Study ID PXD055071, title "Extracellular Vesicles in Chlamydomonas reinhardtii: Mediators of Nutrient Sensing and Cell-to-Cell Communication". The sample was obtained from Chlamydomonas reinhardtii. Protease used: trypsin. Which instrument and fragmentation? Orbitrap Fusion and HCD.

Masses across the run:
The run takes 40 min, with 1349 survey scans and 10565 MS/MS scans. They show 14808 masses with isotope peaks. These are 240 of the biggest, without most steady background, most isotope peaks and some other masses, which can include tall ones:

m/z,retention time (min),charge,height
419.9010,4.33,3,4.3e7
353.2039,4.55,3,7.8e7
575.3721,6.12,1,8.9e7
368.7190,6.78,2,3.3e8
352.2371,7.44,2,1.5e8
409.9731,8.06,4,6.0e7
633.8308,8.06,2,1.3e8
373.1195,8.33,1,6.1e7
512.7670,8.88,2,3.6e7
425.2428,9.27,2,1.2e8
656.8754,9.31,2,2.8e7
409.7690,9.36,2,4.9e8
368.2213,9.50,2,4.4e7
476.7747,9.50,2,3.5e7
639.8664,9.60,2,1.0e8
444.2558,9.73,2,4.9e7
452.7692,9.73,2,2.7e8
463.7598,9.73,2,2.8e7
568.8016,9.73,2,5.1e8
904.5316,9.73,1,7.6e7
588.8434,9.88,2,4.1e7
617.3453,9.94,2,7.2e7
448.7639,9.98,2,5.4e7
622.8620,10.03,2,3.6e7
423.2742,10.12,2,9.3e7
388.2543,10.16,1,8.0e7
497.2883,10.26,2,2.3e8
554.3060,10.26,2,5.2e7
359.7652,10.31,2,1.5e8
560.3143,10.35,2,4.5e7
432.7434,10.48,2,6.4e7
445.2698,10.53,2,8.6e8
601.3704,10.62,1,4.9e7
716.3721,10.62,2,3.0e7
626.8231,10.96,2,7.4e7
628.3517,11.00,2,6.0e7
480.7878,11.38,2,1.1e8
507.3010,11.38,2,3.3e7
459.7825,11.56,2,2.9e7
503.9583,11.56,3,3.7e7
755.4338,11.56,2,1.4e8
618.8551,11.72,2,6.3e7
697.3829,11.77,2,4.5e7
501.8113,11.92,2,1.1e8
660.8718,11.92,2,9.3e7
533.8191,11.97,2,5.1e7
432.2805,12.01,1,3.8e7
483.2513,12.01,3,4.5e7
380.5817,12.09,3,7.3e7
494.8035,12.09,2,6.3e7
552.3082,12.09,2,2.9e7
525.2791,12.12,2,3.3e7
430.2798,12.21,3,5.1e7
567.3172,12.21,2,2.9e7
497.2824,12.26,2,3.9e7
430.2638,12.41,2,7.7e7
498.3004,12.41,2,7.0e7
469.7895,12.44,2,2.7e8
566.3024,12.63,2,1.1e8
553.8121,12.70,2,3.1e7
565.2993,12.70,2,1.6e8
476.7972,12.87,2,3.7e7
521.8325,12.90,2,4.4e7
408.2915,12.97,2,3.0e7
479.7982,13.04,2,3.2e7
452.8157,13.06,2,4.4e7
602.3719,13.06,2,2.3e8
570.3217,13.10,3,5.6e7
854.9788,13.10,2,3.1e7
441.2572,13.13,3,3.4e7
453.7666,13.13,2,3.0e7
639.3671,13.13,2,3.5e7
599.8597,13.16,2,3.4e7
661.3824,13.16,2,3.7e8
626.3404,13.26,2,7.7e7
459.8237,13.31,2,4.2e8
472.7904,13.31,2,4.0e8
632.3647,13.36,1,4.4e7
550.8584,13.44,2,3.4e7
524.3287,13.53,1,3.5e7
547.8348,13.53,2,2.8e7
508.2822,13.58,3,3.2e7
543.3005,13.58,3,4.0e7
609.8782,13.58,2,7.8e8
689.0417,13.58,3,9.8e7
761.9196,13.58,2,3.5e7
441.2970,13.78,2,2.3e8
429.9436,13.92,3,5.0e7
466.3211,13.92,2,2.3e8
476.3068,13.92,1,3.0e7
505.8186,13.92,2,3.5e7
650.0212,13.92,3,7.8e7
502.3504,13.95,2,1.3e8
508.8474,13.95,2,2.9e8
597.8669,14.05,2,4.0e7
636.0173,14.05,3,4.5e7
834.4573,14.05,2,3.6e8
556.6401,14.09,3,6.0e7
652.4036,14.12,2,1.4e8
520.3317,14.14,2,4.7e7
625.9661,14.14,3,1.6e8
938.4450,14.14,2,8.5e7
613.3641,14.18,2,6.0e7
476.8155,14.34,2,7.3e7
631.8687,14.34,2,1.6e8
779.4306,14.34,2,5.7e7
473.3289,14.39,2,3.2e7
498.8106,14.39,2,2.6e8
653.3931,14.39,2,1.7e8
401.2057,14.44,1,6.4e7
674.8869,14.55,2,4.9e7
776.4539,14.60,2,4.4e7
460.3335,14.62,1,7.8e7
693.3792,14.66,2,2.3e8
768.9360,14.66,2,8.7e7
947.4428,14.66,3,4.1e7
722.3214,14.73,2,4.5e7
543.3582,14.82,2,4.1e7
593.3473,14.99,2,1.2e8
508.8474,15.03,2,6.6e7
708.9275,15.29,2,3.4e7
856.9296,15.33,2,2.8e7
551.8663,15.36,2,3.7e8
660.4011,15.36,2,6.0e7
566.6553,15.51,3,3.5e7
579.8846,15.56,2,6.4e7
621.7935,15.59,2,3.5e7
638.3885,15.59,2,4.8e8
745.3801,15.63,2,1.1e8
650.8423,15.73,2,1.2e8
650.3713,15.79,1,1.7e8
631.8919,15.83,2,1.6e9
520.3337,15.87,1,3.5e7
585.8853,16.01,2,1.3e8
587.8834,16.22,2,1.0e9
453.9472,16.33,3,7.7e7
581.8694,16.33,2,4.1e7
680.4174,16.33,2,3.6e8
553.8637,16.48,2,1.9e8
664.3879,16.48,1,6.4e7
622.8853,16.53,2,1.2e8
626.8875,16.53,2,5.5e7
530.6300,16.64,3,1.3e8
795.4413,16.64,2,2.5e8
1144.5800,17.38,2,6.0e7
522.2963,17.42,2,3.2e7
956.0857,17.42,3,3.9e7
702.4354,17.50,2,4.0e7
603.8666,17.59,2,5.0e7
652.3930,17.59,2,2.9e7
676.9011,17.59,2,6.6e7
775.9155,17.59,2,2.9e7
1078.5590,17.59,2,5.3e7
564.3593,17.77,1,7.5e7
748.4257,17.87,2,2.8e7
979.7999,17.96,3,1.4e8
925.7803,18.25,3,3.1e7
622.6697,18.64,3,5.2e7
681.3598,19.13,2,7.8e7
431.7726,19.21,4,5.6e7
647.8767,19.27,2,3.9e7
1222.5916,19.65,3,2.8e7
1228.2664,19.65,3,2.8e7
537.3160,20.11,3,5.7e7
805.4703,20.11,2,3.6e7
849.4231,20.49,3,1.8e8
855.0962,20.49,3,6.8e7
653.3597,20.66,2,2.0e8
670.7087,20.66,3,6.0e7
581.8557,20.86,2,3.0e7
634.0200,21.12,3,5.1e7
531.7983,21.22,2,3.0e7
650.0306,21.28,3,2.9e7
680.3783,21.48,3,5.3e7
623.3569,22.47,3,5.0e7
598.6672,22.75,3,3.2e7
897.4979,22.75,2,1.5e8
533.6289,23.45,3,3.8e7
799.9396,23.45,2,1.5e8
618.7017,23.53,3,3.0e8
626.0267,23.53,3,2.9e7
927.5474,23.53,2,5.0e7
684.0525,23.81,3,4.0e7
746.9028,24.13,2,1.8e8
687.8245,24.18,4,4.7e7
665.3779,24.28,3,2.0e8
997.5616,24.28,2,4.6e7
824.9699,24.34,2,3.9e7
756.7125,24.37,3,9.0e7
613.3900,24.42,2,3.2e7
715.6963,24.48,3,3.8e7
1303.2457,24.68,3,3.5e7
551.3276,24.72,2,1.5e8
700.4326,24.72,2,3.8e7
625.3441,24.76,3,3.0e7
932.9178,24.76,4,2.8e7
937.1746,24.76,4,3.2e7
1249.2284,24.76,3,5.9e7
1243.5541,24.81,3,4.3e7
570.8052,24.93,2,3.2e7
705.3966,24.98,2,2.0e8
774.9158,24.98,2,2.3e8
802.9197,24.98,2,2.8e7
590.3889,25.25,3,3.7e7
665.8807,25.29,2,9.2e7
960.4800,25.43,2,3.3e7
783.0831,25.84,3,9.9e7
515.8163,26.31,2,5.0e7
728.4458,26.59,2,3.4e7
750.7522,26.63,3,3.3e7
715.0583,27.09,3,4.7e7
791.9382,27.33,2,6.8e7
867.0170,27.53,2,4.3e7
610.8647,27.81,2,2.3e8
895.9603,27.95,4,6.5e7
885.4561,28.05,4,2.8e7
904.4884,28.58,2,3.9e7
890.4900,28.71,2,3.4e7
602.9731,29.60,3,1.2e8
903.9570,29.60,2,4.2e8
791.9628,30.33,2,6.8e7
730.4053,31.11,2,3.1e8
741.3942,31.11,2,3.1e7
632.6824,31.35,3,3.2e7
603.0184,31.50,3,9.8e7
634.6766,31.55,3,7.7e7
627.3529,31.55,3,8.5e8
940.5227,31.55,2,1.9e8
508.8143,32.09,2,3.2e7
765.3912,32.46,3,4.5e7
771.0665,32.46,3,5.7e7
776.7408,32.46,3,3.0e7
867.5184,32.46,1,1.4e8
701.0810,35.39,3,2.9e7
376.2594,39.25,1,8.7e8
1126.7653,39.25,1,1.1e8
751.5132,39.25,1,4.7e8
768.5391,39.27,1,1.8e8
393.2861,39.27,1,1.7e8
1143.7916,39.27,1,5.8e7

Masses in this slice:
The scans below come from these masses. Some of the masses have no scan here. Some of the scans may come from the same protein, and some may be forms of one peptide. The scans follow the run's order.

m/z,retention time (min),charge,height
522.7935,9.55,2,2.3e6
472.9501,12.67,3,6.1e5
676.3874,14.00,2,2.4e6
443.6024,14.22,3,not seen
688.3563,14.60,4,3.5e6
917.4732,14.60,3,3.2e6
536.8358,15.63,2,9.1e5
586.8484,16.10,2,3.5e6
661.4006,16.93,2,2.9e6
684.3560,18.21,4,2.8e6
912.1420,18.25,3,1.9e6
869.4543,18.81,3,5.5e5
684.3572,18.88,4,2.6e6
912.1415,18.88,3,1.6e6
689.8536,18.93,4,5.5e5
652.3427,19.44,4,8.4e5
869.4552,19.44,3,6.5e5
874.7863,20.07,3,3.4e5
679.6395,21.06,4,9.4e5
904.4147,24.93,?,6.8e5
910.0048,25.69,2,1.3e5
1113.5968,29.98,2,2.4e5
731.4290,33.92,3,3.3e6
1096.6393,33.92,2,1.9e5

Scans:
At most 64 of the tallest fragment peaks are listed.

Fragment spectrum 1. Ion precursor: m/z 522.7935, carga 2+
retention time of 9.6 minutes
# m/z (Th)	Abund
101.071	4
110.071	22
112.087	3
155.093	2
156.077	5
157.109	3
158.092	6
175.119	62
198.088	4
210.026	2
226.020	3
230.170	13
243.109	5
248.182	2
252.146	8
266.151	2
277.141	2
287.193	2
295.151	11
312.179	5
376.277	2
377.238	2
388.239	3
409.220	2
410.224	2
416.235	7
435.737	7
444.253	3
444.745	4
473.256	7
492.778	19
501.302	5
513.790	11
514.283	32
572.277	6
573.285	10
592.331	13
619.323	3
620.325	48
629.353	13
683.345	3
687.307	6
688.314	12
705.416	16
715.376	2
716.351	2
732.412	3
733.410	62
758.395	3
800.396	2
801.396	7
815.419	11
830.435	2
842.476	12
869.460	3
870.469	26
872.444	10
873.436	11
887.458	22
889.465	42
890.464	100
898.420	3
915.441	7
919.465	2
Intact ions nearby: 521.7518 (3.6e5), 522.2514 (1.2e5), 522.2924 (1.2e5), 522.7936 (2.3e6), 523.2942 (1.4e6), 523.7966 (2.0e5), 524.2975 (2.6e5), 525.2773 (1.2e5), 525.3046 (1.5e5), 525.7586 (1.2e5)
Interpreted peaks: 175.119 [y1 +R], 312.179 [y2 +H], 629.353 [y5 +GFI], 758.395 [y6 +E], 287.193 [b1 +[TMT6plex]-G], 416.235 [b2 +E], 473.256 [b3 +G], 620.325 [b4 +F], 733.410 [b5 +I], 870.469 [b6 +H], 435.737 [b6²⁺], 157.109 [y1-H2O], 158.092 [y1-NH3], 295.151 [y2-NH3], 388.239 [a2], 592.331 [a4], 705.416 [a5], 842.476 [a6], 513.790 [p-H2O²⁺], 514.283 [p-NH3²⁺], 110.071 [H immonium], 112.087 [R-NH3 immonium], 230.170 [whole tag]
Best match: [TMT6plex]-GEGFIHR
Reliability: 0.95
From: Flagellar associated protein (CHLRE_14g614850v5, A0A2K3CXH6)

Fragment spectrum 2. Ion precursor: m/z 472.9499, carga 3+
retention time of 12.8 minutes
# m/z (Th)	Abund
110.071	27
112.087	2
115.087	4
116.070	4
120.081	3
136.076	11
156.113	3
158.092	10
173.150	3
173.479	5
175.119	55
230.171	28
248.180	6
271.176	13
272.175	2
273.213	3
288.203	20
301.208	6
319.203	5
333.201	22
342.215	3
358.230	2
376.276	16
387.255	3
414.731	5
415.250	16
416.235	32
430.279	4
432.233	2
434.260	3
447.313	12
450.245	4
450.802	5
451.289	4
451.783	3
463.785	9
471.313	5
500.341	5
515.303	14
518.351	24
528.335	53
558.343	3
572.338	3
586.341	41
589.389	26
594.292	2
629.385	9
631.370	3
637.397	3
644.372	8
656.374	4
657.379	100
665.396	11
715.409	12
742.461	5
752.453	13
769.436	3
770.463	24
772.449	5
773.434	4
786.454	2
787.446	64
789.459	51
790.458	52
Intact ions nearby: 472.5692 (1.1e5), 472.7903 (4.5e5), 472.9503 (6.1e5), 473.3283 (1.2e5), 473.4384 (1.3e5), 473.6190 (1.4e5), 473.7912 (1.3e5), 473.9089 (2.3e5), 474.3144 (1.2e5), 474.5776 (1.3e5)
Interpreted peaks: 376.276 [y1 +K[TMT6plex]], 447.313 [y2 +A], 518.351 [y3 +A], 589.389 [y4 +A], 752.453 [y5 +Y], 415.250 [b2 +[TMT6plex]-NA], 528.335 [b3 +L], 665.396 [b4 +H], 333.201 [b4²⁺], 414.731 [b5²⁺ +Y], 450.245 [b6²⁺ +A], 387.255 [a2], 500.341 [a3], 637.397 [a4], 110.071 [H immonium], 136.076 [Y immonium], 230.171 [whole tag]
Best match: [TMT6plex]-NALHYAAAK[TMT6plex]
Reliability: 0.98
From: Flagellar associated protein (CHLRE_14g614850v5, A0A2K3CXH6)

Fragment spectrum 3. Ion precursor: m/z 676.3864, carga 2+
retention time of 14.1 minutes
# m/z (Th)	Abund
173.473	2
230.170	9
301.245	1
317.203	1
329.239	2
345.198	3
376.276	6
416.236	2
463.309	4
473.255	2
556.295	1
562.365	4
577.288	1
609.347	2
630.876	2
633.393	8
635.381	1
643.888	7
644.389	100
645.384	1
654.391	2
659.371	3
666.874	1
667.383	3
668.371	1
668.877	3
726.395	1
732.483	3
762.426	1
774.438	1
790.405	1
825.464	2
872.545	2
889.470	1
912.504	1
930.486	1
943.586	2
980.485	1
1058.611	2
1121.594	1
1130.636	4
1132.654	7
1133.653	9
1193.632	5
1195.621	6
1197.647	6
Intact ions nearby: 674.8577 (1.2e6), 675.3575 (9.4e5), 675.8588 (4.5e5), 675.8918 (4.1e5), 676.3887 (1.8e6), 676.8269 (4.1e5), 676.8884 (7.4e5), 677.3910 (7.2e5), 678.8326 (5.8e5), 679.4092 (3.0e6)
Interpreted peaks: 376.276 [y1 +K[TMT6plex]], 463.309 [y2 +S], 732.483 [y5 +GLV], 345.198 [b1 +[TMT6plex]-D], 416.236 [b2 +A], 473.255 [b3 +G], 790.405 [b6 +M[Oxidation]GL], 889.470 [b7 +V], 872.545 [y7-CH4SO], 943.586 [y8-CH4SO], 556.295 [b4-CH4SO], 726.395 [b6-CH4SO], 825.464 [b7-CH4SO], 912.504 [b8-CH4SO], 317.203 [a1], 644.389 [p-CH4SO²⁺], 667.383 [p-H2O²⁺], 230.170 [whole tag]
Best match: [TMT6plex]-DAGM[Oxidation]GLVSK[TMT6plex]
Reliability: 0.90
From: Flagellar associated protein (CHLRE_14g614850v5, A0A2K3CXH6)

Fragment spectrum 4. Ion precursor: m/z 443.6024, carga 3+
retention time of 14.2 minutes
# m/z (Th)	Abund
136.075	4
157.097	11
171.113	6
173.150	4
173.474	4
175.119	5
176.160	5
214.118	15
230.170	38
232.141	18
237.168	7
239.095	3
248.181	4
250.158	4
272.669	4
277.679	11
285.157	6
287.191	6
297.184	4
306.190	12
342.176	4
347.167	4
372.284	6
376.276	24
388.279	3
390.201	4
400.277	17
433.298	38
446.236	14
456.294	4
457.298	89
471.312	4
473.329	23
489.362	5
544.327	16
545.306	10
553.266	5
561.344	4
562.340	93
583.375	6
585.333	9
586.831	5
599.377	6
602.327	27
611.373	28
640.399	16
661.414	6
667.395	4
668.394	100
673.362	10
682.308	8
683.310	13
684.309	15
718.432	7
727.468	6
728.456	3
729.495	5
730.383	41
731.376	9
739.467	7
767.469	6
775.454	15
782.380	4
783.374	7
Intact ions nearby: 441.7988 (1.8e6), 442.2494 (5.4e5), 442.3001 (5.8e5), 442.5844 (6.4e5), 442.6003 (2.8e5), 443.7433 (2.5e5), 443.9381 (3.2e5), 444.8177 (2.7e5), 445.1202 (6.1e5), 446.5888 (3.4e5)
Interpreted peaks: 376.276 [y1 +K[TMT6plex]], 562.340 [y2 +E[Carbamidomethyl]], 661.414 [y3 +V], 718.432 [y4 +G], 775.454 [y5 +G], 287.191 [b1 +[TMT6plex]-G], 400.277 [b2 +L], 457.298 [b3 +G], 611.373 [b5 +PG], 668.394 [b6 +G], 767.469 [b7 +V], 544.327 [y2-H2O], 272.669 [y2-H2O²⁺], 372.284 [a2], 583.375 [a5], 640.399 [a6], 739.467 [a7], 157.097 [internal GV], 171.113 [internal LG], 214.118 [internal GGV], 230.170 [whole tag]
Best match: [TMT6plex]-GLGPGGVE[Carbamidomethyl]K[TMT6plex]
Reliability: 0.90
From: Detergent resistant membrane protein-2 (Q1ALD6)

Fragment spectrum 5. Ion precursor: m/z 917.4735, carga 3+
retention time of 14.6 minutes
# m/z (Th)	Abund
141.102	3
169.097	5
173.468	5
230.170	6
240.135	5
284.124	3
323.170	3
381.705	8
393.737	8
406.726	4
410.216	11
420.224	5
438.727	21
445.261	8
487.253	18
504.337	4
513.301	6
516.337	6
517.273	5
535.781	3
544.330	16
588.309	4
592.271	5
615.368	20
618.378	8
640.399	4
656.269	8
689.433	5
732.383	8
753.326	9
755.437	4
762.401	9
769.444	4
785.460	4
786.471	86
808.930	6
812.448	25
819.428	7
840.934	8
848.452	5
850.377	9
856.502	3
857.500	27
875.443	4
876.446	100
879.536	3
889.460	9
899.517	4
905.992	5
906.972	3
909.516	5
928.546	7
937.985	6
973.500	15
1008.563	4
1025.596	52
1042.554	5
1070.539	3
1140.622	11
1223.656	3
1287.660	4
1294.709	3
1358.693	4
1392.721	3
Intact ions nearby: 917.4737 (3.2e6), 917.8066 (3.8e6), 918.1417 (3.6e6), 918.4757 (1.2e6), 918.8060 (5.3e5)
Interpreted peaks: 504.337 [y2 +K[TMT6plex]Q], 618.378 [y3 +N], 786.471 [y5 +PA], 393.737 [y5²⁺], 857.500 [y6 +A], 928.546 [y7 +A], 1025.596 [y8 +P], 513.301 [y8²⁺], 1140.622 [y9 +D], 1287.660 [y10 +M[Oxidation]], 1358.693 [y11 +A], 840.934 [y14²⁺ +PPQ], 889.460 [y15²⁺ +P], 937.985 [y16²⁺ +P], 445.261 [b3 +[TMT6plex]-GSA], 544.330 [b4 +V], 615.368 [b5 +A], 762.401 [b6 +M[Oxidation]], 819.428 [b7 +G], 876.446 [b8 +G], 973.500 [b9 +P], 1392.721 [b13], 769.444 [y5-NH3], 1008.563 [y8-NH3], 1223.656 [y10-CH4SO], 808.930 [y14-CH4SO²⁺], 905.992 [y16-CH4SO²⁺], 812.448 [b8-CH4SO], 516.337 [a4], 848.452 [a8], 141.102 [internal PA-CO], 169.097 [internal PA], 240.135 [internal PAA], 284.124 [internal DPA], 323.170 [internal PPQ], 420.224 [internal PPPQ], 640.399 [internal PANK[TMT6plex]], 656.269 [internal PPQAM[Oxidation]D], 230.170 [whole tag]
Best match: [TMT6plex]-GSAVAM[Oxidation]GGPPPPQAM[Oxidation]DPAAPANK[TMT6plex]Q
Reliability: 0.99
From: Detergent resistant membrane protein-2 (Q1ALD6)

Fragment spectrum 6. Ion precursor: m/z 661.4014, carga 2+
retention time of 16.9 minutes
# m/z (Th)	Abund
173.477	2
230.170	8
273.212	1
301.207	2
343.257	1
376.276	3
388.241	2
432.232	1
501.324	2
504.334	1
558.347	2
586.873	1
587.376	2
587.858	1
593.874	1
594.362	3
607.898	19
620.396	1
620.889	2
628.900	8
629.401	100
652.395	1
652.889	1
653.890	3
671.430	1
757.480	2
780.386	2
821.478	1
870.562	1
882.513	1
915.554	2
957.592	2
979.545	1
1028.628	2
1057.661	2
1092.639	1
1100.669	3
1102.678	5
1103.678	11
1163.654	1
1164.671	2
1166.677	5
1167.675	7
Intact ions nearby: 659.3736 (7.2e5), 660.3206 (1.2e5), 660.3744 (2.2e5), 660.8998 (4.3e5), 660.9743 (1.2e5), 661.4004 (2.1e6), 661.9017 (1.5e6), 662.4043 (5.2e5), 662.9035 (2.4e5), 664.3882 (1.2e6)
Interpreted peaks: 376.276 [y1 +K[TMT6plex]], 504.334 [y2 +Q], 821.478 [y5 +GLM[Oxidation]], 301.207 [b1 +[TMT6plex]-A], 388.241 [b2 +S], 501.324 [b3 +L], 558.347 [b4 +G], 671.430 [b5 +L], 587.376 [y3-CH4SO], 757.480 [y5-CH4SO], 870.562 [y6-CH4SO], 957.592 [y7-CH4SO], 273.212 [a1], 629.401 [p-CH4SO²⁺], 652.395 [p-H2O²⁺], 652.889 [p-NH3²⁺], 230.170 [whole tag]
Best match: [TMT6plex]-ASLGLM[Oxidation]QK[TMT6plex]
Reliability: 0.90
From: Flagellar associated protein (CHLRE_14g614850v5, A0A2K3CXH6)

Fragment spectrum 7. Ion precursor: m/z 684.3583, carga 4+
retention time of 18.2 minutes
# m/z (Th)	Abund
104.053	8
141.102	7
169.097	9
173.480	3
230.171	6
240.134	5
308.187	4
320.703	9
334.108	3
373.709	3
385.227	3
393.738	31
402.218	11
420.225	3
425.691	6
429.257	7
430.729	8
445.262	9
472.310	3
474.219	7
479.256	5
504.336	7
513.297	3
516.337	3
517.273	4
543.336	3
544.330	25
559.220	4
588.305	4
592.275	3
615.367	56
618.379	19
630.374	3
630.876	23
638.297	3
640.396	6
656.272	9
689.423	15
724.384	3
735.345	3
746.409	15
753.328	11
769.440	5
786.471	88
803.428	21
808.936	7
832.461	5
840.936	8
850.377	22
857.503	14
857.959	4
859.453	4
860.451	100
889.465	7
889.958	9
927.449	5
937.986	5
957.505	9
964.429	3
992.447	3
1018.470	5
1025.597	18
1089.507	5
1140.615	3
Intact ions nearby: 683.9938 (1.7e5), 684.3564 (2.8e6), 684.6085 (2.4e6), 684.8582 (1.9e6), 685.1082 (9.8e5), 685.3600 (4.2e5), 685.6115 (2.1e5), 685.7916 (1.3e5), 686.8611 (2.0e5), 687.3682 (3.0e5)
Relative to scan 5, this peptide measures about 15.99 Da lighter. The peaks in common include scan 5's y5²⁺, y6, y8, y8²⁺, y9, y14²⁺, y15²⁺ and y16²⁺. Moved by the same mass: that scan's b6 to 746.409, b7 to 803.428, b8 to 860.451, b9 to 957.505.
Interpreted peaks: 504.336 [y2 +K[TMT6plex]Q], 618.379 [y3 +N], 786.471 [y5 +PA], 393.738 [y5²⁺], 857.503 [y6 +A], 429.257 [y6²⁺], 1025.597 [y8 +PA], 513.297 [y8²⁺], 1140.615 [y9 +D], 840.936 [y14²⁺], 889.465 [y15²⁺ +P], 937.986 [y16²⁺ +P], 445.262 [b3 +[TMT6plex]-GSA], 544.330 [b4 +V], 615.367 [b5 +A], 746.409 [b6 +M], 803.428 [b7 +G], 860.451 [b8 +G], 957.505 [b9 +P], 769.440 [y5-NH3], 385.227 [y5-NH3²⁺], 808.936 [y14-CH4SO²⁺], 516.337 [a4], 832.461 [a8], 141.102 [internal PA-CO], 169.097 [internal PA], 240.134 [internal PAA], 334.108 [internal AM[Oxidation]D], 420.225 [internal PPPQ], 472.310 [internal NK[TMT6plex]], 559.220 [internal PQAM[Oxidation]D], 638.297 [internal PPPQAM[Oxidation]], 640.396 [internal PANK[TMT6plex]], 656.272 [internal PPQAM[Oxidation]D], 104.053 [M immonium], 230.171 [whole tag], 889.958 [y15²⁺ 13C]
Best match: [TMT6plex]-GSAVAMGGPPPPQAM[Oxidation]DPAAPANK[TMT6plex]Q
Reliability: 0.99
From: Detergent resistant membrane protein-2 (Q1ALD6)

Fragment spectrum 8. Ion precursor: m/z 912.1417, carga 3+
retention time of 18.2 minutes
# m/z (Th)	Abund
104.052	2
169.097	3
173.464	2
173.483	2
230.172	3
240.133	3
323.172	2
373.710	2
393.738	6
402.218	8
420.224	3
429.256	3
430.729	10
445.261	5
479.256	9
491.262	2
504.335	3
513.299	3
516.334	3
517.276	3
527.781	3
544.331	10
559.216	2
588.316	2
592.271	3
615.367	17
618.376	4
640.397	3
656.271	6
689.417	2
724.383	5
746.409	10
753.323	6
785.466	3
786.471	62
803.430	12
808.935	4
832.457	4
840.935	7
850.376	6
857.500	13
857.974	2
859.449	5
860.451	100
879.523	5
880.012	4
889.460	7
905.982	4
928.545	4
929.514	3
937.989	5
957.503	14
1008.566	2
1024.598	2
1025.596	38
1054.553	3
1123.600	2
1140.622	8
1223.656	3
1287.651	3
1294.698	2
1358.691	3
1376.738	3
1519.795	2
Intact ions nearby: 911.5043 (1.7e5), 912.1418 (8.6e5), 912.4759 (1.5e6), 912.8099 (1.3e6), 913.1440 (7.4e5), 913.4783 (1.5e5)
Same neutral mass as scan 7, in a different charge state and at about the same time. Recurring here: scan 7's y6, y6²⁺, y8, y8²⁺, y9, y14²⁺, y15²⁺ and y16²⁺.
Interpreted peaks: 504.335 [y2 +K[TMT6plex]Q], 618.376 [y3 +N], 689.417 [y4 +A], 786.471 [y5 +P], 393.738 [y5²⁺], 857.500 [y6 +A], 429.256 [y6²⁺], 928.545 [y7 +A], 1025.596 [y8 +P], 513.299 [y8²⁺], 1140.622 [y9 +D], 1287.651 [y10 +M[Oxidation]], 1358.691 [y11 +A], 840.935 [y14²⁺ +PPQ], 889.460 [y15²⁺ +P], 937.989 [y16²⁺ +P], 445.261 [b3 +[TMT6plex]-GSA], 544.331 [b4 +V], 615.367 [b5 +A], 746.409 [b6 +M], 803.430 [b7 +G], 860.451 [b8 +G], 957.503 [b9 +P], 1054.553 [b10 +P], 1008.566 [y8-NH3], 1123.600 [y9-NH3], 1223.656 [y10-CH4SO], 1294.698 [y11-CH4SO], 808.935 [y14-CH4SO²⁺], 905.982 [y16-CH4SO²⁺], 516.334 [a4], 832.457 [a8], 929.514 [a9], 169.097 [internal PA], 240.133 [internal PAA], 323.172 [internal PPQ], 420.224 [internal PPPQ], 491.262 [internal PPPQA], 517.276 [internal PPPPQ], 559.216 [internal PQAM[Oxidation]D], 588.316 [internal PPPPQA], 640.397 [internal PANK[TMT6plex]], 656.271 [internal PPQAM[Oxidation]D], 104.052 [M immonium], 230.172 [whole tag]
Best match: [TMT6plex]-GSAVAMGGPPPPQAM[Oxidation]DPAAPANK[TMT6plex]Q
Reliability: 0.99
From: Detergent resistant membrane protein-2 (Q1ALD6)

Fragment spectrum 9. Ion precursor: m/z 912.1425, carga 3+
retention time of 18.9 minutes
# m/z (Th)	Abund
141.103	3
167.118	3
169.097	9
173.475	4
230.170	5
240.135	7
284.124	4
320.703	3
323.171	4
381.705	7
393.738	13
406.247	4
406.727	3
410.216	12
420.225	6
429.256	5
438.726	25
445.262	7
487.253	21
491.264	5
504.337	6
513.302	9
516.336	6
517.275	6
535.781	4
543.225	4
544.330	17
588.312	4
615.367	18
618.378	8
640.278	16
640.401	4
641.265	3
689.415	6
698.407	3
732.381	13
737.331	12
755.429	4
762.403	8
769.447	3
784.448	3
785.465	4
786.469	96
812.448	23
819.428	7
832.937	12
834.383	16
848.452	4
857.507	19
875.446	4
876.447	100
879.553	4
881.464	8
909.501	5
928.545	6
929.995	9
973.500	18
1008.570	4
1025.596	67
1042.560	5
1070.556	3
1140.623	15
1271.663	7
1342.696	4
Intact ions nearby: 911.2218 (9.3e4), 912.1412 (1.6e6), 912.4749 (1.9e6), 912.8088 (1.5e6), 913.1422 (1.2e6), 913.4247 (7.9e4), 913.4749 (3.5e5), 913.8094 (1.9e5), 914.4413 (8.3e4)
The same neutral mass as scan 7, in a different charge state. A modification may sit on another residue here, which would move the fragments between the two sites. The peaks in common include scan 7's y3, y5, y5²⁺, y6, y6²⁺, y8, y8²⁺ and y9.
Interpreted peaks: 504.337 [y2 +K[TMT6plex]Q], 618.378 [y3 +N], 689.415 [y4 +A], 786.469 [y5 +P], 393.738 [y5²⁺], 857.507 [y6 +A], 429.256 [y6²⁺], 928.545 [y7 +A], 1025.596 [y8 +P], 513.302 [y8²⁺], 1140.623 [y9 +D], 1271.663 [y10 +M], 1342.696 [y11 +A], 832.937 [y14²⁺ +PPQ], 881.464 [y15²⁺ +P], 929.995 [y16²⁺ +P], 445.262 [b3 +[TMT6plex]-GSA], 544.330 [b4 +V], 615.367 [b5 +A], 762.403 [b6 +M[Oxidation]], 819.428 [b7 +G], 876.447 [b8 +G], 973.500 [b9 +P], 1070.556 [b10 +P], 769.447 [y5-NH3], 1008.570 [y8-NH3], 698.407 [b6-CH4SO], 755.429 [b7-CH4SO], 812.448 [b8-CH4SO], 909.501 [b9-CH4SO], 516.336 [a4], 848.452 [a8], 1042.560 [a10], 141.103 [internal PA-CO], 169.097 [internal PA], 240.135 [internal PAA], 284.124 [internal DPA], 323.171 [internal PPQ], 420.225 [internal PPPQ], 491.264 [internal PPPQA], 517.275 [internal PPPPQ], 543.225 [internal PQAMD], 588.312 [internal PPPPQA], 640.278 [internal PPQAMD], 640.401 [internal PANK[TMT6plex]], 230.170 [whole tag]
Best match: [TMT6plex]-GSAVAM[Oxidation]GGPPPPQAMDPAAPANK[TMT6plex]Q
Reliability: 0.99
From: Detergent resistant membrane protein-2 (Q1ALD6)

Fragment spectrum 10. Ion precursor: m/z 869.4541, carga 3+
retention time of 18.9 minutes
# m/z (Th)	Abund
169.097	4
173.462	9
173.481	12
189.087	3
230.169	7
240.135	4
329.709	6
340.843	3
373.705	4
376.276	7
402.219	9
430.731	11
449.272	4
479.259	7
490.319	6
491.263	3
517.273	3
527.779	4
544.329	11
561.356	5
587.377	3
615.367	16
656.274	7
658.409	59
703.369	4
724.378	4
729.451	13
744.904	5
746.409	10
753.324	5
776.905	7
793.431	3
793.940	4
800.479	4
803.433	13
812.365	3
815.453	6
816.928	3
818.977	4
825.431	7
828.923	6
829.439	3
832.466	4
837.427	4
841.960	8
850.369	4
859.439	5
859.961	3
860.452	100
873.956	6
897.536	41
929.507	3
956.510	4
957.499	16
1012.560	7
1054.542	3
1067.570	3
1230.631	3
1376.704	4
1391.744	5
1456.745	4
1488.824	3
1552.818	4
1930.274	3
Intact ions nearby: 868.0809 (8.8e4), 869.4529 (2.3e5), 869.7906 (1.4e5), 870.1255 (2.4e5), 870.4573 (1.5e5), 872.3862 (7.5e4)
Against scan 8, the neutral mass is about 128.06 Da lighter. Shared peaks include that scan's b4, b5, b6, b7, b8 and b9. Shifted by that mass, divided by the ion's charge: scan 8's y2 to 376.276 (y1 here), y3 to 490.319 (y2 here), y4 to 561.356 (y3 here), y5 to 658.409 (y4 here), y5²⁺ to 329.709 (y4²⁺ here).
Interpreted peaks: 376.276 [y1 +K[TMT6plex]], 490.319 [y2 +N], 561.356 [y3 +A], 658.409 [y4 +P], 329.709 [y4²⁺], 729.451 [y5 +A], 800.479 [y6 +A], 897.536 [y7 +P], 449.272 [y7²⁺], 1012.560 [y8 +D], 1230.631 [y10 +AM[Oxidation]], 776.905 [y13²⁺ +PPQ], 825.431 [y14²⁺ +P], 873.956 [y15²⁺ +P], 544.329 [b4], 615.367 [b5 +A], 746.409 [b6 +M], 803.433 [b7 +G], 860.452 [b8 +G], 957.499 [b9 +P], 1391.744 [y12-CH4SO], 744.904 [y13-CH4SO²⁺], 793.431 [y14-CH4SO²⁺], 841.960 [y15-CH4SO²⁺], 929.507 [a9], 169.097 [internal PA], 240.135 [internal PAA], 491.263 [internal PPPQA], 517.273 [internal PPPPQ], 656.274 [internal PPQAM[Oxidation]D], 230.169 [whole tag]
Best match: [TMT6plex]-GSAVAMGGPPPPQAM[Oxidation]DPAAPANK[TMT6plex]
Reliability: 0.99
From: Detergent resistant membrane protein-2 (Q1ALD6)

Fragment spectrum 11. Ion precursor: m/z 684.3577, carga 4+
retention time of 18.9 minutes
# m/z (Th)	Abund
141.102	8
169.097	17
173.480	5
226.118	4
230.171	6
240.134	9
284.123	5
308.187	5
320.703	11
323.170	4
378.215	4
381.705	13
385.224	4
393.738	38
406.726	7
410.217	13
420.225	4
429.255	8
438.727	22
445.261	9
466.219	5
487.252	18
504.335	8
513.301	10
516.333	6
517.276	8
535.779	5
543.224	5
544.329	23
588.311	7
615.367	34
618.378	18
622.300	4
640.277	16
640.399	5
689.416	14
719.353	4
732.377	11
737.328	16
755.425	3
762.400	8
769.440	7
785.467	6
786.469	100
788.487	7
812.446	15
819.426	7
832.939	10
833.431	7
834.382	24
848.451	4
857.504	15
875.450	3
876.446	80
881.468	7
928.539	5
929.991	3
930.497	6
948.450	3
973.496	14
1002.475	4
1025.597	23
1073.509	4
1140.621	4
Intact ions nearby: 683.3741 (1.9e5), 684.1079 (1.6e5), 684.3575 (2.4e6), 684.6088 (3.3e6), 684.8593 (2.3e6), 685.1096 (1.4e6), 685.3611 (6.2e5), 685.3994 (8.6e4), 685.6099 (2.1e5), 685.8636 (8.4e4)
The same neutral mass as scan 8, in a different charge state. A modification may sit on another residue here, which would move the fragments between the two sites. The peaks in common include that scan's y5, y5²⁺, y6, y6²⁺, y7, y8, y8²⁺ and y9.
Interpreted peaks: 504.335 [y2 +K[TMT6plex]Q], 618.378 [y3 +N], 689.416 [y4 +A], 786.469 [y5 +P], 393.738 [y5²⁺], 857.504 [y6 +A], 429.255 [y6²⁺], 928.539 [y7 +A], 1025.597 [y8 +P], 513.301 [y8²⁺], 1140.621 [y9 +D], 832.939 [y14²⁺], 881.468 [y15²⁺ +P], 929.991 [y16²⁺ +P], 445.261 [b3 +[TMT6plex]-GSA], 544.329 [b4 +V], 615.367 [b5 +A], 762.400 [b6 +M[Oxidation]], 819.426 [b7 +G], 876.446 [b8 +G], 973.496 [b9 +P], 769.440 [y5-NH3], 385.224 [y5-NH3²⁺], 755.425 [b7-CH4SO], 812.446 [b8-CH4SO], 516.333 [a4], 848.451 [a8], 141.102 [internal PA-CO], 169.097 [internal PA], 226.118 [internal PQ], 240.134 [internal PAA], 284.123 [internal DPA], 323.170 [internal PPQ], 420.225 [internal PPPQ], 517.276 [internal PPPPQ], 543.224 [internal PQAMD], 588.311 [internal PPPPQA], 622.300 [internal PPPQAM], 640.277 [internal PPQAMD], 640.399 [internal PANK[TMT6plex]], 230.171 [whole tag], 930.497 [y16²⁺ 13C]
Best match: [TMT6plex]-GSAVAM[Oxidation]GGPPPPQAMDPAAPANK[TMT6plex]Q
Reliability: 0.99
From: Detergent resistant membrane protein-2 (Q1ALD6)

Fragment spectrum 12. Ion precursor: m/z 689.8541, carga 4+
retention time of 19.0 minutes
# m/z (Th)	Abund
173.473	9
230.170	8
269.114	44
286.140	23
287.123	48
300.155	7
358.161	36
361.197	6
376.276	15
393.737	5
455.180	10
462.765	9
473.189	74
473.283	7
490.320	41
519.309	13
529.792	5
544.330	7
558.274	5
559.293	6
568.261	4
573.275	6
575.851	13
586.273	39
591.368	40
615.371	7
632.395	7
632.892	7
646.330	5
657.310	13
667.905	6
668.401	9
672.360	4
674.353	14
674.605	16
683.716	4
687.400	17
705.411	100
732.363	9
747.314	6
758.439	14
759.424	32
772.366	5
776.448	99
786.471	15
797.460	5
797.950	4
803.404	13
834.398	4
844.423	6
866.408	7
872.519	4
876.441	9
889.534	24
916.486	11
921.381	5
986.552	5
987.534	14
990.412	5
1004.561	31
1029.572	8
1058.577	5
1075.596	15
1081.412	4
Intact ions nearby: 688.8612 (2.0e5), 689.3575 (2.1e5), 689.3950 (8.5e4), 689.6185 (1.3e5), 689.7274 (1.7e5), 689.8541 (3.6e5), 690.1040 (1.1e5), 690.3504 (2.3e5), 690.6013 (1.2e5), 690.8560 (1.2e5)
Interpreted peaks: none
Best match: none found

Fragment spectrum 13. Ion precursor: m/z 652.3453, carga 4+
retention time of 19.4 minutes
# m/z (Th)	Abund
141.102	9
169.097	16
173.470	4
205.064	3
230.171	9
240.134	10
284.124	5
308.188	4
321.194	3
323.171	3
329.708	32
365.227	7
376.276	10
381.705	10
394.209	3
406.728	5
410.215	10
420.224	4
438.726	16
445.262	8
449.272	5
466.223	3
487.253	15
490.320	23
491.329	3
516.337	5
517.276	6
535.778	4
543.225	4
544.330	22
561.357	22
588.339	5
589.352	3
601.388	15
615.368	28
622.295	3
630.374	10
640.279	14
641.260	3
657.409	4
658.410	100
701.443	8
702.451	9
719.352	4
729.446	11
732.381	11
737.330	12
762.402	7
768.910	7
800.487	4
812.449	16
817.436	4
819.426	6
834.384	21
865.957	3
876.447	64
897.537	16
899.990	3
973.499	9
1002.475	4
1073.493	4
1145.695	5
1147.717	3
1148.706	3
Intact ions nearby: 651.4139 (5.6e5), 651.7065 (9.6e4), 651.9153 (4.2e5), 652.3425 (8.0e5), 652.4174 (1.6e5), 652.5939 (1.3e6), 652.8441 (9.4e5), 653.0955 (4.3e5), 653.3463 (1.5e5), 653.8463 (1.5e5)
Same neutral mass as scan 10, at another charge. A modification may sit on another residue here, which would move the fragments between the two sites. Recurring here: scan 10's y2, y3, y4, y4²⁺, y5, y6, y7 and y7²⁺.
Interpreted peaks: 376.276 [y1 +K[TMT6plex]], 490.320 [y2 +N], 561.357 [y3 +A], 658.410 [y4 +P], 329.708 [y4²⁺], 729.446 [y5 +A], 365.227 [y5²⁺], 800.487 [y6 +A], 897.537 [y7 +P], 449.272 [y7²⁺], 768.910 [y13²⁺], 817.436 [y14²⁺ +P], 865.957 [y15²⁺ +P], 445.262 [b3 +[TMT6plex]-GSA], 544.330 [b4 +V], 615.368 [b5 +A], 762.402 [b6 +M[Oxidation]], 819.426 [b7 +G], 876.447 [b8 +G], 973.499 [b9 +P], 321.194 [y4-NH3²⁺], 812.449 [b8-CH4SO], 516.337 [a4], 141.102 [internal PA-CO], 169.097 [internal PA], 205.064 [internal M[Oxidation]G], 240.134 [internal PAA], 284.124 [internal DPA], 323.171 [internal PPQ], 394.209 [internal PPQA], 420.224 [internal PPPQ], 517.276 [internal PPPPQ], 543.225 [internal PQAMD], 640.279 [internal PPQAMD], 230.171 [whole tag]
Best match: [TMT6plex]-GSAVAM[Oxidation]GGPPPPQAMDPAAPANK[TMT6plex]
Reliability: 0.99
From: Detergent resistant membrane protein-2 (Q1ALD6)

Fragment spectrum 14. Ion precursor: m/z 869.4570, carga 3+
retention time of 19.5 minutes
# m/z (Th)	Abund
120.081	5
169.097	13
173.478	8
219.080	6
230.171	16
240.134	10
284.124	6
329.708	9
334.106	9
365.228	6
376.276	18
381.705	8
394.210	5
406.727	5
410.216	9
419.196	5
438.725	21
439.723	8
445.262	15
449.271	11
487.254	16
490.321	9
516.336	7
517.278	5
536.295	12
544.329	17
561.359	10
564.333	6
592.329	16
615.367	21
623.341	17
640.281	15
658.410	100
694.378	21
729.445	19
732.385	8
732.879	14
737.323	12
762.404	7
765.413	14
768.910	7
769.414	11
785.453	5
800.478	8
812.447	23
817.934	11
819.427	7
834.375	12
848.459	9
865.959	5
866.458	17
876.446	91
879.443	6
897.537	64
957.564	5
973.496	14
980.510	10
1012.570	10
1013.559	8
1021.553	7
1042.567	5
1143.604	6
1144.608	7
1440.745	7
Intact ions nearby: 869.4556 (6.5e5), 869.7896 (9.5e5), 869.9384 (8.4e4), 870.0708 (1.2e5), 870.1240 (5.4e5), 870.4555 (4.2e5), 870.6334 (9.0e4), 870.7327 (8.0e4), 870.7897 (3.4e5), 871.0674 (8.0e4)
Same neutral mass as scan 13, at another charge and at about the same time. The peaks in common include that scan's y4²⁺, y5, y5²⁺, y6, y7, y7²⁺, y13²⁺ and y15²⁺.
Interpreted peaks: 376.276 [y1 +K[TMT6plex]], 490.321 [y2 +N], 561.359 [y3 +A], 658.410 [y4 +P], 329.708 [y4²⁺], 729.445 [y5 +A], 365.228 [y5²⁺], 800.478 [y6 +A], 897.537 [y7 +P], 449.271 [y7²⁺], 1012.570 [y8 +D], 1143.604 [y9 +M], 768.910 [y13²⁺], 865.959 [y15²⁺ +PP], 445.262 [b3 +[TMT6plex]-GSA], 544.329 [b4 +V], 615.367 [b5 +A], 762.404 [b6 +M[Oxidation]], 819.427 [b7 +G], 876.446 [b8 +G], 973.496 [b9 +P], 812.447 [b8-CH4SO], 516.336 [a4], 169.097 [internal PA], 219.080 [internal AM[Oxidation]], 240.134 [internal PAA], 284.124 [internal DPA], 394.210 [internal PPQA], 517.278 [internal PPPPQ], 640.281 [internal PPQAMD], 230.171 [whole tag], 769.414 [y13²⁺ 13C], 1144.608 [y9 13C]
Best match: [TMT6plex]-GSAVAM[Oxidation]GGPPPPQAMDPAAPANK[TMT6plex]
Reliability: 0.99
From: Detergent resistant membrane protein-2 (Q1ALD6)

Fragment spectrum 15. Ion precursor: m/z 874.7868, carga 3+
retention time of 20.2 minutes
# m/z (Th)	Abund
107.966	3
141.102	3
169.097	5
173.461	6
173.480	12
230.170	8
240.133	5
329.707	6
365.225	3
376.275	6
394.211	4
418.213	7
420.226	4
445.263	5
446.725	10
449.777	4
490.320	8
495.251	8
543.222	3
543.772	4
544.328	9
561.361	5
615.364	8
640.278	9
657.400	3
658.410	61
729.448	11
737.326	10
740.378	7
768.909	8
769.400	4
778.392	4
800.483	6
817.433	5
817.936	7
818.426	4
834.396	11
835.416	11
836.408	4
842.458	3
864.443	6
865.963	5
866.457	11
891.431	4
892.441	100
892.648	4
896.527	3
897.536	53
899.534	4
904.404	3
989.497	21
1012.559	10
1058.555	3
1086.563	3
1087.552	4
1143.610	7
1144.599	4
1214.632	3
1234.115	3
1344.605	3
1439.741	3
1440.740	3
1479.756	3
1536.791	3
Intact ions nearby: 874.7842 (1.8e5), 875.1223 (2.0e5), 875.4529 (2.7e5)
Relative to scan 13, the neutral mass is about 15.99 Da heavier. Recurring here: that scan's y4, y4²⁺, y5, y5²⁺, y6, y7, y13²⁺ and y14²⁺. Moved by the same mass: scan 13's b9 to 989.497.
Interpreted peaks: 376.275 [y1 +K[TMT6plex]], 490.320 [y2 +N], 561.361 [y3 +A], 658.410 [y4 +P], 329.707 [y4²⁺], 729.448 [y5 +A], 365.225 [y5²⁺], 800.483 [y6 +A], 897.536 [y7 +P], 1012.559 [y8 +D], 1143.610 [y9 +M], 1214.632 [y10 +A], 1439.741 [y12 +PQ], 1536.791 [y13 +P], 768.909 [y13²⁺], 817.433 [y14²⁺ +P], 445.263 [b3 +[TMT6plex]-GSA], 544.328 [b4 +V], 615.364 [b5 +A], 989.497 [b9], 1086.563 [b10 +P], 1479.756 [b14], 1058.555 [a10], 141.102 [internal PA-CO], 169.097 [internal PA], 240.133 [internal PAA], 394.211 [internal PPQA], 420.226 [internal PPPQ], 543.222 [internal PQAMD], 640.278 [internal PPQAMD], 230.170 [whole tag], 817.936 [y14²⁺ 13C], 1440.740 [y12 13C]
Best match: [TMT6plex]-GSAVAM[Oxidation]GGP[Oxidation]PPPQAMDPAAPANK[TMT6plex]
Reliability: 0.99
From: Detergent resistant membrane protein-2 (Q1ALD6)

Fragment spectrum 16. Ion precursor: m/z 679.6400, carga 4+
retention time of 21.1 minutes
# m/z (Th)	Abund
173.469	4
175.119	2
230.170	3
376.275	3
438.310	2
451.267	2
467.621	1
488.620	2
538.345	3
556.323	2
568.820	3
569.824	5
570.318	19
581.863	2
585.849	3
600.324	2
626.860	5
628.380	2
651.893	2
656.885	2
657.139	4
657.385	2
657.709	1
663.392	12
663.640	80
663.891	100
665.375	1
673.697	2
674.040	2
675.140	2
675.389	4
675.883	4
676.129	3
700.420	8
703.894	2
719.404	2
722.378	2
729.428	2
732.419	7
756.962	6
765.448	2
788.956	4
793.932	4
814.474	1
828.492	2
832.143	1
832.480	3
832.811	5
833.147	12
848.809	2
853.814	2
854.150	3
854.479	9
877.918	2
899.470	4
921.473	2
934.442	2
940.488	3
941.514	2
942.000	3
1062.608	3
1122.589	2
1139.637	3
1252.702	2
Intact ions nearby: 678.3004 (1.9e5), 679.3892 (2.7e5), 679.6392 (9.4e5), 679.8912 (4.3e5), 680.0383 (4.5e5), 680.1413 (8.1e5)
Interpreted peaks: 376.275 [y1 +K[TMT6plex]], 438.310 [y4²⁺ +AAK[TMT6plex]], 538.345 [y6²⁺ +AE], 581.863 [y7²⁺ +S], 732.419 [y10²⁺ +PGM[Oxidation]], 488.620 [y10³⁺], 788.956 [y11²⁺ +L], 1139.637 [b8], 570.318 [b8²⁺], 1252.702 [b9 +L], 626.860 [b9²⁺], 675.389 [b10²⁺ +P], 703.894 [b11²⁺ +G], 700.420 [y10-CH4SO²⁺], 756.962 [y11-CH4SO²⁺], 765.448 [b5-NH3], 1122.589 [b8-NH3], 663.640 [p-CH4SO⁴⁺], 675.140 [p-H2O⁴⁺], 230.170 [whole tag], 663.891 [p-CH4SO⁴⁺ 13C]
Best match: [TMT6plex]-EVRPALEDLPGM[Oxidation]SAEAAK[TMT6plex]K[TMT6plex]
Reliability: 0.90
From: Flagellar associated protein (CHLRE_14g614850v5, A0A2K3CXH6)

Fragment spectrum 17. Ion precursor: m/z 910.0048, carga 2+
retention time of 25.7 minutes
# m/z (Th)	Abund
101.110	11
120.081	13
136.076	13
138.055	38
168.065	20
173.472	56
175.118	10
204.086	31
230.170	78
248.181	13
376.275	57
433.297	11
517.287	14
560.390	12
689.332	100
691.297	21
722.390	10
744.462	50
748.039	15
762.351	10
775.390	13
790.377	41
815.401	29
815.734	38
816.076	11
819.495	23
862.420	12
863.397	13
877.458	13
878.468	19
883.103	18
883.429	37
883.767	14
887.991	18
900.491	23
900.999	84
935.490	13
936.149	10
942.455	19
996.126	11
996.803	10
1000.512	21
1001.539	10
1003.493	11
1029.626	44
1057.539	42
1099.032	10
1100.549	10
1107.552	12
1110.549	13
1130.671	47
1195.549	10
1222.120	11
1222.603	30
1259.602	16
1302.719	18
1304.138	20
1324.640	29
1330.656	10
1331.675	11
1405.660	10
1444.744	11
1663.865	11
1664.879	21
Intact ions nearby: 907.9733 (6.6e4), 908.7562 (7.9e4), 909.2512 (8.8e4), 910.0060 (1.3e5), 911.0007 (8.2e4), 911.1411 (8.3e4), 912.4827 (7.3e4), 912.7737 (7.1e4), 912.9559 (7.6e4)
Interpreted peaks: 376.275 [y1 +K[TMT6plex]], 560.390 [y3 +AL], 819.495 [y5 +GW[Oxidation]], 1029.626 [y7 +PL], 1130.671 [y8 +T], 1302.719 [y10 +GD], 517.287 [b3 +[TMT6plex]-SAE], 689.332 [b5 +GD], 790.377 [b6 +T], 1000.512 [b8 +PL], 1057.539 [b9 +G], 1259.602 [b10 +W[Oxidation]], 1330.656 [b11 +A], 744.462 [y4-H2O], 900.999 [p-H2O²⁺], 230.170 [whole tag]
Best match: [TMT6plex]-SAEGDTPLGW[Oxidation]ALK[TMT6plex]
Reliability: 0.90
From: Flagellar associated protein (CHLRE_14g614850v5, A0A2K3CXH6)

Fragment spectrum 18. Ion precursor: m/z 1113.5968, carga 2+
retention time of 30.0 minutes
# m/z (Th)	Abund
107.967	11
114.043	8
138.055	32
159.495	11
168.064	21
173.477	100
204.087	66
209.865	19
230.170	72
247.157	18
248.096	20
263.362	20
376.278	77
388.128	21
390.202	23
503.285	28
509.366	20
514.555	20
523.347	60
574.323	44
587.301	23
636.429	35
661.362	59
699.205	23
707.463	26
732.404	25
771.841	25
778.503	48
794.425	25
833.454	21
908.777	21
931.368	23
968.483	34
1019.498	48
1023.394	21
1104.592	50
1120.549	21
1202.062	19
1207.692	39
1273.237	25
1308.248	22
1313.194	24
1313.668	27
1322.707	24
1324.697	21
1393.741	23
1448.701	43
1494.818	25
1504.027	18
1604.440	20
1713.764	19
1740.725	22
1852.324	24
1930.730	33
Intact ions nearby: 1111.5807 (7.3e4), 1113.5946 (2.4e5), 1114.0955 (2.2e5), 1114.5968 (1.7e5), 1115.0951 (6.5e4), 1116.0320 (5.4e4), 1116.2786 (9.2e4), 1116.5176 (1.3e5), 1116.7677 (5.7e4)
Interpreted peaks: 376.278 [y1 +K[TMT6plex]], 523.347 [y2 +F], 636.429 [y3 +I], 707.463 [y4 +A], 778.503 [y5 +A], 1207.692 [y10], 1322.707 [y11 +D], 1393.741 [y12 +A], 1494.818 [y13 +T], 390.202 [b1 +[TMT6plex]-C[Carbamidomethyl]], 503.285 [b2 +L], 574.323 [b3 +A], 661.362 [b4 +S], 732.404 [b5 +A], 833.454 [b6 +T], 1019.498 [b8 +AD], 1120.549 [b9 +T], 1448.701 [b13], 1104.592 [p-H2O²⁺], 230.170 [whole tag]
Best match: [TMT6plex]-C[Carbamidomethyl]LASATADTAAADAAIFK[TMT6plex]
Reliability: 0.99
From: Flagellar associated protein (CHLRE_14g614850v5, A0A2K3CXH6)

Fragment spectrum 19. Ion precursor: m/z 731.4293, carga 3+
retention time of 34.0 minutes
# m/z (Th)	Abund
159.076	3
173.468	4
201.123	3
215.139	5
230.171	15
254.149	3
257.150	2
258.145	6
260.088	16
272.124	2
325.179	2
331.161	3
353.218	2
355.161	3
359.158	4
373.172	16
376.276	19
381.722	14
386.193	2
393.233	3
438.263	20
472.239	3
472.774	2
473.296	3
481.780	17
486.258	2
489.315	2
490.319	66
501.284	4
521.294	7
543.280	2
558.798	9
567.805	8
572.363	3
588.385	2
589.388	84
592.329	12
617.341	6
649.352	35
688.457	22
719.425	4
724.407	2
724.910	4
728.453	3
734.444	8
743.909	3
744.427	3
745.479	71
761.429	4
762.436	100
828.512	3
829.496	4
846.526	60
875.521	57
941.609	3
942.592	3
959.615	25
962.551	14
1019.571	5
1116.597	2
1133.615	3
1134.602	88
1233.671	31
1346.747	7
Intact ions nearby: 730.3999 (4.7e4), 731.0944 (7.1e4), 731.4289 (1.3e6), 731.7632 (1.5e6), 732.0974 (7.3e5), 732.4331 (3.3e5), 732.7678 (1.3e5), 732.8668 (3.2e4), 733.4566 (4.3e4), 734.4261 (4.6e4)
Interpreted peaks: 376.276 [y1 +K[TMT6plex]], 490.319 [y2 +N], 589.388 [y3 +V], 688.457 [y4 +V], 745.479 [y5 +G], 846.526 [y6 +T], 959.615 [y7 +L], 393.233 [b1 +[TMT6plex]-Y], 521.294 [b3 +GA], 592.329 [b4 +A], 649.352 [b5 +G], 762.436 [b6 +L], 875.521 [b7 +L], 962.551 [b8 +S], 1019.571 [b9 +G], 1134.602 [b10 +D], 1233.671 [b11 +V], 1346.747 [b12 +L], 473.296 [y2-NH3], 572.363 [y3-NH3], 728.453 [y5-NH3], 828.512 [y6-H2O], 829.496 [y6-NH3], 942.592 [y7-NH3], 744.427 [b6-H2O], 1116.597 [b10-H2O], 734.444 [a6], 159.076 [internal TG], 201.123 [internal LS], 215.139 [internal LT], 258.145 [internal LSG], 260.088 [internal SGD], 272.124 [internal GDV], 359.158 [internal SGDV], 373.172 [internal LSGD], 230.171 [whole tag]
Best match: [TMT6plex]-YGAAGLLSGDVLTGVVNK[TMT6plex]
Reliability: 0.99
From: Flagellar associated protein (CHLRE_14g614850v5, A0A2K3CXH6)

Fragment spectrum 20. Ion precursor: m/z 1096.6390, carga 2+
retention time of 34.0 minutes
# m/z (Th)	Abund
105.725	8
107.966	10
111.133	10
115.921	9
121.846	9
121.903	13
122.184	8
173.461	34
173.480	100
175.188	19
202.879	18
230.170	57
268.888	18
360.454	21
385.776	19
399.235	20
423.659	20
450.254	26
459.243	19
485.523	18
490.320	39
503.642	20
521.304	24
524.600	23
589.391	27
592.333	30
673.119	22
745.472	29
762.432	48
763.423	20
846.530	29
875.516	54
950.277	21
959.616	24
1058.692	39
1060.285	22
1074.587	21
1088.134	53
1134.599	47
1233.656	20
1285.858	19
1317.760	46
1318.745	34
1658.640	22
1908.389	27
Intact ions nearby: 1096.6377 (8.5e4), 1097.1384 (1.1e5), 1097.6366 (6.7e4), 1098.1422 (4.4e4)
Same neutral mass as scan 19, in a different charge state and at about the same time. The peaks in common include scan 19's b7, b10, b11, y2, y3, y5, y6 and y7.
Interpreted peaks: 490.320 [y2 +NK[TMT6plex]], 589.391 [y3 +V], 745.472 [y5 +GV], 846.530 [y6 +T], 959.616 [y7 +L], 1058.692 [y8 +V], 1317.760 [y11 +SGD], 450.254 [b2 +[TMT6plex]-YG], 592.333 [b4 +AA], 762.432 [b6 +GL], 875.516 [b7 +L], 1134.599 [b10 +SGD], 1233.656 [b11 +V], 1088.134 [p-NH3²⁺], 230.170 [whole tag]
Best match: [TMT6plex]-YGAAGLLSGDVLTGVVNK[TMT6plex]
Reliability: 0.99
From: Flagellar associated protein (CHLRE_14g614850v5, A0A2K3CXH6)

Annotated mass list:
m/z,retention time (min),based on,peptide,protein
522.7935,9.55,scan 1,[TMT6plex]-GEGFIHR,Flagellar associated protein (A0A2K3CXH6)
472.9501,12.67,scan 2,[TMT6plex]-NALHYAAAK[TMT6plex],Flagellar associated protein (A0A2K3CXH6)
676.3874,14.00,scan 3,[TMT6plex]-DAGM[Oxidation]GLVSK[TMT6plex],Flagellar associated protein (A0A2K3CXH6)
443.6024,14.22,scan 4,[TMT6plex]-GLGPGGVE[Carbamidomethyl]K[TMT6plex],Detergent resistant membrane protein-2 (Q1ALD6)
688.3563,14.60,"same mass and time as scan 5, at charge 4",[TMT6plex]-GSAVAM[Oxidation]GGPPPPQAM[Oxidation]DPAAPANK[TMT6plex]Q,Detergent resistant membrane protein-2 (Q1ALD6)
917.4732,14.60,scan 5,[TMT6plex]-GSAVAM[Oxidation]GGPPPPQAM[Oxidation]DPAAPANK[TMT6plex]Q,Detergent resistant membrane protein-2 (Q1ALD6)
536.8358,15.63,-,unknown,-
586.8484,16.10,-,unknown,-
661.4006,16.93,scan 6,[TMT6plex]-ASLGLM[Oxidation]QK[TMT6plex],Flagellar associated protein (A0A2K3CXH6)
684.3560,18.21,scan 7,[TMT6plex]-GSAVAMGGPPPPQAM[Oxidation]DPAAPANK[TMT6plex]Q,Detergent resistant membrane protein-2 (Q1ALD6)
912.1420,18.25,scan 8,[TMT6plex]-GSAVAMGGPPPPQAM[Oxidation]DPAAPANK[TMT6plex]Q,Detergent resistant membrane protein-2 (Q1ALD6)
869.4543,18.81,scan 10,[TMT6plex]-GSAVAMGGPPPPQAM[Oxidation]DPAAPANK[TMT6plex],Detergent resistant membrane protein-2 (Q1ALD6)
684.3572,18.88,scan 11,[TMT6plex]-GSAVAM[Oxidation]GGPPPPQAMDPAAPANK[TMT6plex]Q,Detergent resistant membrane protein-2 (Q1ALD6)
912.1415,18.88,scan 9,[TMT6plex]-GSAVAM[Oxidation]GGPPPPQAMDPAAPANK[TMT6plex]Q,Detergent resistant membrane protein-2 (Q1ALD6)
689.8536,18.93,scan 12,unknown,-
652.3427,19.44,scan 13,[TMT6plex]-GSAVAM[Oxidation]GGPPPPQAMDPAAPANK[TMT6plex],Detergent resistant membrane protein-2 (Q1ALD6)
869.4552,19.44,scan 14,[TMT6plex]-GSAVAM[Oxidation]GGPPPPQAMDPAAPANK[TMT6plex],Detergent resistant membrane protein-2 (Q1ALD6)
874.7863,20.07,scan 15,[TMT6plex]-GSAVAM[Oxidation]GGP[Oxidation]PPPQAMDPAAPANK[TMT6plex],Detergent resistant membrane protein-2 (Q1ALD6)
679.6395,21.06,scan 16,[TMT6plex]-EVRPALEDLPGM[Oxidation]SAEAAK[TMT6plex]K[TMT6plex],Flagellar associated protein (A0A2K3CXH6)
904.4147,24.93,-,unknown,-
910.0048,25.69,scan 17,[TMT6plex]-SAEGDTPLGW[Oxidation]ALK[TMT6plex],Flagellar associated protein (A0A2K3CXH6)
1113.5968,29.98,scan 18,[TMT6plex]-C[Carbamidomethyl]LASATADTAAADAAIFK[TMT6plex],Flagellar associated protein (A0A2K3CXH6)
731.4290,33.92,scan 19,[TMT6plex]-YGAAGLLSGDVLTGVVNK[TMT6plex],Flagellar associated protein (A0A2K3CXH6)
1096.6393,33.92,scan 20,[TMT6plex]-YGAAGLLSGDVLTGVVNK[TMT6plex],Flagellar associated protein (A0A2K3CXH6)

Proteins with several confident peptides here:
- Scans 1, 2, 3, 6, 16, 17, 18, 19 and 20: 8 peptides of Flagellar associated protein (CHLRE_14g614850v5, A0A2K3CXH6). These scans cover residues 209-239, 293-301, 448-465, 641-647, 1218-1226, 1574-1581 and 1668-1686 of its 2057 residues.
- Scans 4, 5, 7, 8, 9, 10, 11, 13, 14 and 15: 3 peptides of Detergent resistant membrane protein-2 (Q1ALD6). These scans cover residues 119-151 of its 151 residues.